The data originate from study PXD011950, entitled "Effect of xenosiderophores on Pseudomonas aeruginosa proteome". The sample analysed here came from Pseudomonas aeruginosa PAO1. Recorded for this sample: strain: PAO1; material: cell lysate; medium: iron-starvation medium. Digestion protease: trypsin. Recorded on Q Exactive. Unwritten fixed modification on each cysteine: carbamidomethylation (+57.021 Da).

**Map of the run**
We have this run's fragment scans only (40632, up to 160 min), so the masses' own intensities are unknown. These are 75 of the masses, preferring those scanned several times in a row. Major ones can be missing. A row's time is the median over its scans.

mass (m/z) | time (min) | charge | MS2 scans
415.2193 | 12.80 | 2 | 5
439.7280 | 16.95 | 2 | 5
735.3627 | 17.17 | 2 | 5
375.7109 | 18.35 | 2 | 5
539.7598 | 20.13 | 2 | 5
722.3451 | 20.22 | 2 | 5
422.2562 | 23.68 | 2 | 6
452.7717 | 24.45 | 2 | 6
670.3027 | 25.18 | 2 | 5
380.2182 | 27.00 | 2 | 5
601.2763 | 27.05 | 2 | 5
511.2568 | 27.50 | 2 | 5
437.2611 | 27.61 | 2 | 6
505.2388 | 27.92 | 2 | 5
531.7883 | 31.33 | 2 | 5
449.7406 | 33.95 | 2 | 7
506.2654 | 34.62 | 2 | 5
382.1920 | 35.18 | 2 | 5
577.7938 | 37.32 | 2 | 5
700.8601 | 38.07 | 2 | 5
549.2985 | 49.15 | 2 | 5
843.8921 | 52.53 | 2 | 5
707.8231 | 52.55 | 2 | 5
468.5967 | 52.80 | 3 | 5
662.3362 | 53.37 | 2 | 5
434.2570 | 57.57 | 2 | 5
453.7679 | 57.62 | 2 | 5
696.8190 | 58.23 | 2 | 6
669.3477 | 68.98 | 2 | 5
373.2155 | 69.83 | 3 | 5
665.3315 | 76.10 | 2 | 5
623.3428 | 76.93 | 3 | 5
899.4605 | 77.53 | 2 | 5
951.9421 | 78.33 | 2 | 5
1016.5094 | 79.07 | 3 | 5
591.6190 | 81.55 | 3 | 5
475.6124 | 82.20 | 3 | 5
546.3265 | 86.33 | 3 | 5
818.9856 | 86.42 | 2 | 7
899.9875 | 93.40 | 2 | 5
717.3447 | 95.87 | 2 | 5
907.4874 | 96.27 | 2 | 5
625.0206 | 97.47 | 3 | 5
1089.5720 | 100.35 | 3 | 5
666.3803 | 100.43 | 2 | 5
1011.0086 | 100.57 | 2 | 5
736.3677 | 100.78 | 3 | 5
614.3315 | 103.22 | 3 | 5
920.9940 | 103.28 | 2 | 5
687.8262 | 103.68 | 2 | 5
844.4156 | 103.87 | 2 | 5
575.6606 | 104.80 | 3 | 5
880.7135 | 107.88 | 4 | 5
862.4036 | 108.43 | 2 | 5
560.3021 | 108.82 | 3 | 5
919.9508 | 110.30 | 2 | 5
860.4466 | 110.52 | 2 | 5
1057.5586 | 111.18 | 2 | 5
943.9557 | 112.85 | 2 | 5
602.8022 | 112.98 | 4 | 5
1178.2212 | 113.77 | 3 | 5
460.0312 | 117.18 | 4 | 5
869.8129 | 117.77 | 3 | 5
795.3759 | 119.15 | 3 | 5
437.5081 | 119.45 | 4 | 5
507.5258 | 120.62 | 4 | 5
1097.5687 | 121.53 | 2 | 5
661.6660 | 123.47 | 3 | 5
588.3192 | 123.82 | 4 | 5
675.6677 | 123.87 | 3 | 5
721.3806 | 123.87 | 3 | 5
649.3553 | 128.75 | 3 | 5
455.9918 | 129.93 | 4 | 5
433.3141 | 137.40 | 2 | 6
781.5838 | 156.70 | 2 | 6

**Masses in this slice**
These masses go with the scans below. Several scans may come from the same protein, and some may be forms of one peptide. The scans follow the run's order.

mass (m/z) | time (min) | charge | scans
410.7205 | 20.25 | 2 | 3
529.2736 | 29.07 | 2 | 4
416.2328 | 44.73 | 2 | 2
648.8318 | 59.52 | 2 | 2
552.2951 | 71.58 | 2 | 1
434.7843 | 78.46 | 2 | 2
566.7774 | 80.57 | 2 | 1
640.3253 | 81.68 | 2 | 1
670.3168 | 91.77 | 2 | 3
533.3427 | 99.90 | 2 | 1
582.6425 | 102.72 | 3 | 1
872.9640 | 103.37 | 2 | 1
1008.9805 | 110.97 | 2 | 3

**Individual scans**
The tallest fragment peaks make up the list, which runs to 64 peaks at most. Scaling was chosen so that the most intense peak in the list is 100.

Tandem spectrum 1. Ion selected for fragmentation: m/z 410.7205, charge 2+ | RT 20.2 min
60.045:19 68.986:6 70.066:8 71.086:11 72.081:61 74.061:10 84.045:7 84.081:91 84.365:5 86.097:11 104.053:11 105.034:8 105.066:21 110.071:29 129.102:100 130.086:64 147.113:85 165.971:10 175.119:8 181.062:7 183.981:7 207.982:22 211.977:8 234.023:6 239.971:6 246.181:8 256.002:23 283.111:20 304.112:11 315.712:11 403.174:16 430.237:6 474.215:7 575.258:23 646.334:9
Best candidate: RMDATVK (moderate)
Protein: Chaperone protein HscA homolog (hscA, Q51382), if the peptide is right
Ions assigned: {"y1-H2O": 129.102, "imm(K-NH3)": 84.081, "y1": 147.113, "y1-NH3": 130.086, "imm(V)": 72.081, "b5": 575.258, "b3": 403.174, "imm(M)": 104.053, "imm(T)": 74.061, "y6-H2O": 646.334, "y2": 246.181, "b4": 474.215}

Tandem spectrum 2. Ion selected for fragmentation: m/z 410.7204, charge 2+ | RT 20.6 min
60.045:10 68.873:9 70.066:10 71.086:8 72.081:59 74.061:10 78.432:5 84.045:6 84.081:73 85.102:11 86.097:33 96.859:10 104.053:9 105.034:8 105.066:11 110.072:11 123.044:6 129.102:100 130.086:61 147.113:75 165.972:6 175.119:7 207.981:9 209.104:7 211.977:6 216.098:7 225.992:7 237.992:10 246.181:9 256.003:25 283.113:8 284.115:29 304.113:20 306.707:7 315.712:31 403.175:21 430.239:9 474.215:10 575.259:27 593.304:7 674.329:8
Best candidate: RMDATVK (moderate)
Protein: Chaperone protein HscA homolog (hscA, Q51382), if the peptide is right
Ions assigned: {"y1-H2O": 129.102, "y1": 147.113, "imm(K-NH3)": 84.081, "y1-NH3": 130.086, "imm(V)": 72.081, "b5": 575.259, "b3": 403.175, "imm(T)": 74.061, "b4": 474.215, "imm(M)": 104.053, "y2": 246.181, "b6": 674.329}

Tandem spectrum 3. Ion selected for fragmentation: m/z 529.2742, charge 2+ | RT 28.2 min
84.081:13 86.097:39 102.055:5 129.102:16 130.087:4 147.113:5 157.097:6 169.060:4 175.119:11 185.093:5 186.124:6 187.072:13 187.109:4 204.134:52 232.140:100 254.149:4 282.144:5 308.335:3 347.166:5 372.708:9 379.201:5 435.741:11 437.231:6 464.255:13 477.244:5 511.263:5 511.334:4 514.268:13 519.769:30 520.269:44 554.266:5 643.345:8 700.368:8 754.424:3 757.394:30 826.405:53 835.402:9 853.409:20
Best candidate: EGLGGPRADGK selected as M+1 (very high)
Protein: Carboxyltransferase domain-containing protein (PA2110, Q9I205)
Ions assigned: {"y2": 204.134, "prec-NH3++": 520.269, "imm(L/I)": 86.097, "prec-H2O++": 519.769, "y8": 757.394, "b9": 853.409, "y1-H2O": 129.102, "b2": 187.072, "y10++": 464.255, "imm(K-NH3)": 84.081, "y9++": 435.741, "b9-H2O": 835.402, "y6": 643.345, "y7": 700.368, "y2-H2O": 186.124, "y1": 147.113, "y8++": 379.201, "b3-H2O": 282.144, "a1": 102.055, "y1-NH3": 130.087, "y2-NH3": 187.109, "b2-H2O": 169.060}

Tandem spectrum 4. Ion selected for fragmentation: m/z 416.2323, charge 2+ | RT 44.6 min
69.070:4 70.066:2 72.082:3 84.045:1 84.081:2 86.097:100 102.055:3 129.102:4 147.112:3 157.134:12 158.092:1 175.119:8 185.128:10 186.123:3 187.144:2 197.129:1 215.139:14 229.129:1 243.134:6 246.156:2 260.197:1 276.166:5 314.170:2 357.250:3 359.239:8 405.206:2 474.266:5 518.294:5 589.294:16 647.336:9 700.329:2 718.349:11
Best candidate: IAELETR (very high)
Protein: UPF0502 protein PA3453 (PA3453, Q9HYF3) (or a close relative)
Ions assigned: {"imm(L/I)": 86.097, "EL-CO internal": 215.139, "a2": 157.134, "b2": 185.128, "y5": 647.336, "y1": 175.119, "EL internal": 243.134, "y2": 276.166, "y4": 518.294, "imm(E)": 102.055, "y3": 405.206, "b3": 314.170, "imm(E-H2O)": 84.045, "y1-NH3": 158.092}

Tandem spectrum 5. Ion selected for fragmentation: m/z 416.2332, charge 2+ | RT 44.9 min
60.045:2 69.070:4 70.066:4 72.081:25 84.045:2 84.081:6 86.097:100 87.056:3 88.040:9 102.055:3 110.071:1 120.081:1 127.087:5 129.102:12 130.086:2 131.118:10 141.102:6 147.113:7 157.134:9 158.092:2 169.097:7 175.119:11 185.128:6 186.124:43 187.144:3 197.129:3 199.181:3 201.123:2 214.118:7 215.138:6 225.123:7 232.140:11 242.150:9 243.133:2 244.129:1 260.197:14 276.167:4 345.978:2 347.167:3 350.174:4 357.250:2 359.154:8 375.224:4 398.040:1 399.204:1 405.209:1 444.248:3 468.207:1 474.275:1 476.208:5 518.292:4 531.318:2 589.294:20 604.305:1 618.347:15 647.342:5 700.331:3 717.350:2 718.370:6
The same precursor as scan 4 and at about the same time. Recurring here: that scan's b2, y1, y2, y3, y4 and y5.
Best candidate: IAELETR (high)
Protein: UPF0502 protein PA3453 (PA3453, Q9HYF3) (or a close relative)
Ions assigned: {"imm(L/I)": 86.097, "y1": 175.119, "a2": 157.134, "y6": 718.370, "b2": 185.128, "y5": 647.342, "y4": 518.292, "y2": 276.167, "imm(E)": 102.055, "imm(E-H2O)": 84.045, "y1-NH3": 158.092, "y3": 405.209}

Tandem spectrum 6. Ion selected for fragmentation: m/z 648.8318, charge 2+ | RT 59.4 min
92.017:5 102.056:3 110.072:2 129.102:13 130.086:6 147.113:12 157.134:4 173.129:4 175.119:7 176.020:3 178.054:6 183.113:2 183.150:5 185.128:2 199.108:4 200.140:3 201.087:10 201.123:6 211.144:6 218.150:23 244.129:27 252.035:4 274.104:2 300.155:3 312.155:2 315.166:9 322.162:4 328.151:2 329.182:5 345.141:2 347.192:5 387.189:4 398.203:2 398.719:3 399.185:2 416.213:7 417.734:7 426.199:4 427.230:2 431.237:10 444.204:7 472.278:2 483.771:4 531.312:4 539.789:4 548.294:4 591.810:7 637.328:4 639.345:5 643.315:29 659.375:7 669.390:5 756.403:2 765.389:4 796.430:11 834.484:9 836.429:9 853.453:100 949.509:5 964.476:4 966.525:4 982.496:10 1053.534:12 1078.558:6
Best candidate: SGVAEPLPDAQGR (very high)
Protein: Chaperone protein HscA homolog (hscA, Q51382)
Ions assigned: {"y8": 853.453, "y6": 643.315, "b3": 244.129, "y10": 1053.534, "y9": 982.496, "AE internal": 201.087, "y4": 431.237, "b4": 315.166, "y8-NH3": 836.429, "b5": 444.204, "y1": 175.119, "a5": 416.213, "PL internal": 211.144, "PL-CO internal": 183.150, "y6++": 322.162, "b5-H2O": 426.199, "imm(E)": 102.056, "VAE internal": 300.155, "y8++": 427.230, "y7": 756.403}
Further peaks fit a co-eluting peptide: LSEGLHQAIEAK, 2+, precursor 648.35. Ions: y1 147.113, b2 201.123, y2 218.150, y3 347.192, b4 387.189, y5 531.312, b6 637.328, y6 659.375, b7 765.389, y7 796.430, b9 949.509, b10 1078.558

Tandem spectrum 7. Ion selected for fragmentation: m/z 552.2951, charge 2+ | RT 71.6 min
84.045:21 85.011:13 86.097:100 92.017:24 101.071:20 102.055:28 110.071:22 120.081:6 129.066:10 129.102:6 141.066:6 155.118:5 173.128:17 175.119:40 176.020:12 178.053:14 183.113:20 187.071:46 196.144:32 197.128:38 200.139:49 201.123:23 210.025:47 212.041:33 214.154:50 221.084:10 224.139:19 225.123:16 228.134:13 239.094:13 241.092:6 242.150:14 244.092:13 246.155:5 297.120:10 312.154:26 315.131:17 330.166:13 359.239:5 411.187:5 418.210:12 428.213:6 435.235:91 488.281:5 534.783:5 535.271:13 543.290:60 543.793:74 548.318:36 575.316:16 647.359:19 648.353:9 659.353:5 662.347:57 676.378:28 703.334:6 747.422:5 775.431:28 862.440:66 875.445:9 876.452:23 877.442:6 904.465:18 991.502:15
Best candidate: QLGEQLPYR (very high)
Protein: Chaperone protein HscA homolog (hscA, Q51382)
Ions assigned: {"imm(L/I)": 86.097, "y3": 435.235, "prec-H2O++ 13C": 543.793, "y7": 862.440, "prec-H2O++": 543.290, "a2": 214.154, "GE internal": 187.071, "y1": 175.119, "y4": 548.318, "imm(E)": 102.055, "y5": 676.378, "imm(E-H2O)": 84.045, "a1": 101.071, "b2-H2O": 224.139, "GEQ internal": 315.131, "b2-NH3": 225.123, "b2": 242.150, "y3-NH3": 418.210, "GEQ-H2O internal": 297.120, "b4": 428.213, "y5-NH3": 659.353, "b4-NH3": 411.187}

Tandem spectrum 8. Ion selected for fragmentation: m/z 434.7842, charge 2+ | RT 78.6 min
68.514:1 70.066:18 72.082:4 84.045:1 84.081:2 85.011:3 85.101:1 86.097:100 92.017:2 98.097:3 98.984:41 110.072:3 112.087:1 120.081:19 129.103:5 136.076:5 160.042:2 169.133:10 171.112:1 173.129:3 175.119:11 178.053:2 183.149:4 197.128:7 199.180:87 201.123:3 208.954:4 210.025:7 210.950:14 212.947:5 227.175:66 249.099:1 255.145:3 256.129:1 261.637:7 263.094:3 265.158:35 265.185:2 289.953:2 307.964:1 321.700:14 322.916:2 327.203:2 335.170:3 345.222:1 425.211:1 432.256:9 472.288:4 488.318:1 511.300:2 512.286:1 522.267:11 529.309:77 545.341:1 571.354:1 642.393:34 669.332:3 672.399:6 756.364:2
Best candidate: LILPSAVR (high)
Protein: Chaperone protein HscA homolog (hscA, Q51382)
Ions assigned: {"imm(L/I)": 86.097, "a2": 199.180, "y5": 529.309, "b2": 227.175, "y5++": 265.158, "y6": 642.393, "imm(P)": 70.066, "y6++": 321.700, "y1": 175.119, "y4": 432.256, "imm(V)": 72.082, "y5-H2O": 511.300, "y5-NH3": 512.286, "y3": 345.222, "AV internal": 171.112, "PSA internal": 256.129, "imm(R-NH3)": 112.087}
Further peaks fit a co-eluting peptide: LSFPYSR, 2+, precursor 435.23. Ions: b2 201.123, y3 425.211, y4 522.267, y5 669.332, y6 756.364

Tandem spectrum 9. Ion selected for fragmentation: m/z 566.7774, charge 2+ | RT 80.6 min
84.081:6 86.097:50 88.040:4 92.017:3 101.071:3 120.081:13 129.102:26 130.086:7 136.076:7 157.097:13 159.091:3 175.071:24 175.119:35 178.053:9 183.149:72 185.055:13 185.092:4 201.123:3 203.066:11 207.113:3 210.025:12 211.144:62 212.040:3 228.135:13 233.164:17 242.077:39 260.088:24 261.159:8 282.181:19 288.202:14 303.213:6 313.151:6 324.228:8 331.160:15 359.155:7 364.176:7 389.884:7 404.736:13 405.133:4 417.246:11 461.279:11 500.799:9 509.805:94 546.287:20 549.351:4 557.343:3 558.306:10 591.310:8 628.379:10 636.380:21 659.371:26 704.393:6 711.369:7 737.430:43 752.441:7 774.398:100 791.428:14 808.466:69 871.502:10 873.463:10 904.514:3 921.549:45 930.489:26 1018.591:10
Best candidate: DSGVDLEEIR (very high)
Protein: Chaperone protein HscA homolog (hscA, Q51382)
Ions assigned: {"y6": 774.398, "imm(L/I)": 86.097, "b3-H2O": 242.077, "y1": 175.119, "y8": 930.489, "y5": 659.371, "a2": 175.071, "b3": 260.088, "y4": 546.287, "a4": 331.160, "y2": 288.202, "b2-H2O": 185.055, "b2": 203.066, "y3": 417.246, "y7": 873.463, "b4": 359.155, "a1": 88.040}
Further peaks fit a co-eluting peptide: LPLATSFVKR, 2+, precursor 566.35. Ions: b2 211.144, y2 303.213, b3 324.228, y4 549.351, y5 636.380, y6 737.430, y7 808.466, y8 921.549

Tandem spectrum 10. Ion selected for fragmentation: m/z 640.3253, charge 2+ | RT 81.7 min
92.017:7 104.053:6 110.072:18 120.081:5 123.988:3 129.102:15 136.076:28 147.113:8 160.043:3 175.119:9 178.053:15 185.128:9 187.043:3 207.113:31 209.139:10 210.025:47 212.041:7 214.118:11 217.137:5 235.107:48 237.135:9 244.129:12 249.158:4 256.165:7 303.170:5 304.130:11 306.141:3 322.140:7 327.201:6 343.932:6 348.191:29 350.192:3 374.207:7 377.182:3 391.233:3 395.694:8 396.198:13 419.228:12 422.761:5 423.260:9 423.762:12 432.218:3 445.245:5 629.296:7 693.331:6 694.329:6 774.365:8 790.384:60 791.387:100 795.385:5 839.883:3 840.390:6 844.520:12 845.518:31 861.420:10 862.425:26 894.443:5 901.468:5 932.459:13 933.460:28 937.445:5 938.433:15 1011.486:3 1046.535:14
Best candidate: AYLAAPGGFAGER (very high)
Protein: Carboxyltransferase domain-containing protein (PA2110, Q9I205)
Ions assigned: {"y8": 790.384, "b2": 235.107, "a2": 207.113, "b3": 348.191, "imm(Y)": 136.076, "y10": 932.459, "b4": 419.228, "y9": 861.420, "y1": 175.119, "y8++": 395.694, "LAA internal": 256.165, "y7": 693.331, "imm(F)": 120.081, "y4": 432.218, "a4": 391.233}

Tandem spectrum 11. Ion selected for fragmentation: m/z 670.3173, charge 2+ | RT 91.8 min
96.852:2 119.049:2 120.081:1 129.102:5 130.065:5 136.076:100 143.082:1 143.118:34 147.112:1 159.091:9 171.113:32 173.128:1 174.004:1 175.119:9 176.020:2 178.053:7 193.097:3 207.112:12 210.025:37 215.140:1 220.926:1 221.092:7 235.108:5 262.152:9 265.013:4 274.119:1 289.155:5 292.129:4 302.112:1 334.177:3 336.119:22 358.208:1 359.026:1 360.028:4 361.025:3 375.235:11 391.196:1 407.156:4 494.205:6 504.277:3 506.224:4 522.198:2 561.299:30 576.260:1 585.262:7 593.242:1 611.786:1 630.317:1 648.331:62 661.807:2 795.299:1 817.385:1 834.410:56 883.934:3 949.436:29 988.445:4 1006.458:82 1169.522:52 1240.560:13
Best candidate: VAYGDWSGELSR (very high)
Protein: Chaperone protein HscA homolog (hscA, Q51382)
Ions assigned: {"imm(Y)": 136.076, "y9": 1006.458, "y6": 648.331, "y7": 834.410, "y10": 1169.522, "a2": 143.118, "b2": 171.113, "y5": 561.299, "y8": 949.436, "YGD internal": 336.119, "y11": 1240.560, "AY-CO internal": 207.112, "y3": 375.235, "imm(W)": 159.091, "y2": 262.152, "y1": 175.119, "YG internal": 221.092, "y10++": 585.262, "AY internal": 235.108, "AYG internal": 292.129, "AYGD internal": 407.156, "y9-H2O": 988.445, "b5": 506.224, "y4": 504.277, "b3": 334.177, "YG-CO internal": 193.097, "YGDW internal": 522.198, "prec-NH3++": 661.807, "WS internal": 274.119, "y7-NH3": 817.385, "y6-H2O": 630.317, "y3-NH3": 358.208, "DW internal": 302.112, "y10-H2O++": 576.260, "b4": 391.196}

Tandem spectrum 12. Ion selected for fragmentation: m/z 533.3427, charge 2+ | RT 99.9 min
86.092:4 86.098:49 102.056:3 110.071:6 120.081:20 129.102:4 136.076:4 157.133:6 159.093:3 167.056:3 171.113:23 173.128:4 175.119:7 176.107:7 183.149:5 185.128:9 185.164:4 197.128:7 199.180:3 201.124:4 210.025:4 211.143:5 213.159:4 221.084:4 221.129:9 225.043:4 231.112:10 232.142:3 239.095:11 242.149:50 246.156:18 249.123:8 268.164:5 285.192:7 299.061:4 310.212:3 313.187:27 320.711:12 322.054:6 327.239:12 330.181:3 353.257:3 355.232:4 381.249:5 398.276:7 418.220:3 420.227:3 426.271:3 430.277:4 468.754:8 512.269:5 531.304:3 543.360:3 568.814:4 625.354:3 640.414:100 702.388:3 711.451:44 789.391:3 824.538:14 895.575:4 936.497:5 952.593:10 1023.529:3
Best candidate: LGALAPLALAR (very high)
Protein: Carboxyltransferase domain-containing protein (PA2110, Q9I205)
Ions assigned: {"y6": 640.414, "b3": 242.149, "imm(L/I)": 86.098, "y7": 711.451, "GALA internal": 313.187, "b2": 171.113, "y2": 246.156, "y8": 824.538, "y6++": 320.711, "a4": 327.239, "y10": 952.593, "AL internal": 185.128, "y1": 175.119, "a5": 398.276, "AL-CO internal": 157.133, "PL internal": 211.143, "PL-CO internal": 183.149, "y9": 895.575, "y4": 430.277, "b4": 355.232, "b5": 426.271, "y5": 543.360}

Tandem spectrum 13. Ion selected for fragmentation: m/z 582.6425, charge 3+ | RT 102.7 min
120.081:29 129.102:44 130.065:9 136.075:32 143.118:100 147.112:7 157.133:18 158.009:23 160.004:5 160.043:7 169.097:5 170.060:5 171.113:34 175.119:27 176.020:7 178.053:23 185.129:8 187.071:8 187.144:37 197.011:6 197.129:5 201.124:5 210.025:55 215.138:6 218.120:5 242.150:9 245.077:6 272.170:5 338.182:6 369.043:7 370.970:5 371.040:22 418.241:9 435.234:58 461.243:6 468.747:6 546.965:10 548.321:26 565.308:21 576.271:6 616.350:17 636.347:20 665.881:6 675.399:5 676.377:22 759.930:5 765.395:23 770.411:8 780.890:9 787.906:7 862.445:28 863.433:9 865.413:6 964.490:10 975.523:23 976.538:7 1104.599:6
Best candidate: GLEDVKQLGEQLPYR selected as M+1 (high)
Protein: Chaperone protein HscA homolog (hscA, Q51382)
Ions assigned: {"a2": 143.118, "y3": 435.234, "b2": 171.113, "imm(Y)": 136.075, "y7": 862.445, "y1": 175.119, "y4": 548.321, "y8": 975.523, "y5": 676.377, "y10++": 616.350, "QL internal": 242.150, "b7": 770.411, "GE internal": 187.071, "y13++": 787.906, "ED internal": 245.077, "y11++": 665.881, "y2": 338.182, "y3++": 218.120}

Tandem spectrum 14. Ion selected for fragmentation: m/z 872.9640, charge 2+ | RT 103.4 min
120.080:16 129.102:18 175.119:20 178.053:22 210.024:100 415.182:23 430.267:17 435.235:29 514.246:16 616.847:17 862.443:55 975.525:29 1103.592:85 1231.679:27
Against scan 7, the neutral mass is about 641.34 Da heavier. The peaks in common include scan 7's y1, y3 and y7.
Best candidate: GLEDVKQLGEQLPYR (very high)
Protein: Chaperone protein HscA homolog (hscA, Q51382)
Ions assigned: {"y9": 1103.592, "y7": 862.443, "y3": 435.235, "y8": 975.525, "y10": 1231.679, "b4": 415.182, "y1": 175.119, "b5": 514.246}

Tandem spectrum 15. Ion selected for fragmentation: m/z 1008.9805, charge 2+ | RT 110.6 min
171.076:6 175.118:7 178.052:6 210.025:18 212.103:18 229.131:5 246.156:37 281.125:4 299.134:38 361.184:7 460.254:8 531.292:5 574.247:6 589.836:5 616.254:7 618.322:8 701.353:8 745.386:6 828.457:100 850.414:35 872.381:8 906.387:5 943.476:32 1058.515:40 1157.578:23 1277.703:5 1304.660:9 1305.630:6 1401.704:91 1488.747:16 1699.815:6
Best candidate: STEPNSPFVDDPLSAVDAR (very high)
Protein: UPF0502 protein PA3453 (PA3453, Q9HYF3) (or a close relative)
Ions assigned: {"y8": 828.457, "y13": 1401.704, "y10": 1058.515, "PNS internal": 299.134, "y2": 246.156, "y16++": 850.414, "y9": 943.476, "y11": 1157.578, "PN internal": 212.103, "y14": 1488.747, "y12": 1304.660, "y13++": 701.353, "y6": 618.322, "y4": 460.254, "y3": 361.184, "y1": 175.118, "b6": 616.254, "PFVDD internal": 574.247, "y16": 1699.815, "b2-H2O": 171.076, "y5": 531.292, "y2-NH3": 229.131, "PNS-H2O internal": 281.125}

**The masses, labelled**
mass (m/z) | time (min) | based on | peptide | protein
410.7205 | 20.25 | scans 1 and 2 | RMDATVK (uncertain) | hscA, if the peptide is right
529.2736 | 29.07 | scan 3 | EGLGGPRADGK selected as M+1 | Carboxyltransferase domain-containing protein (Q9I205)
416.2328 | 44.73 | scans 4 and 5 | IAELETR | PA3453 (or a close relative)
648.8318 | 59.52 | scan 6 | SGVAEPLPDAQGR | hscA
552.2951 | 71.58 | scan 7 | QLGEQLPYR | hscA
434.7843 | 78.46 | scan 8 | LILPSAVR | hscA
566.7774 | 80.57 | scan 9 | DSGVDLEEIR | hscA
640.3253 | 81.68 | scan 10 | AYLAAPGGFAGER | Carboxyltransferase domain-containing protein (Q9I205)
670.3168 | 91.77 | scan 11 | VAYGDWSGELSR | hscA
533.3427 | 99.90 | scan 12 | LGALAPLALAR | Carboxyltransferase domain-containing protein (Q9I205)
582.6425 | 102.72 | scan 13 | GLEDVKQLGEQLPYR selected as M+1 | hscA
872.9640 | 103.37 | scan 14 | GLEDVKQLGEQLPYR | hscA
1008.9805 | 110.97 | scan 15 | STEPNSPFVDDPLSAVDAR | PA3453 (or a close relative)

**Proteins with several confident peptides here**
- Scans 3, 10 and 12: 3 peptides of Carboxyltransferase domain-containing protein (PA2110, Q9I205). These scans cover residues 118-130, 141-151 and 270-280 of its 313 residues.
- Scans 4, 5 and 15: 2 peptides of UPF0502 protein PA3453 (PA3453, Q9HYF3). These scans cover residues 2-20 and 200-206 of its 221 residues. Each could also come from a close relative.
- Scans 6, 7, 8, 9, 11, 13 and 14: 6 peptides of Chaperone protein HscA homolog (hscA, Q51382). These scans cover residues 38-58, 92-106, 286-297 and 321-330 of its 619 residues. Scans 1 and 2 may belong here too.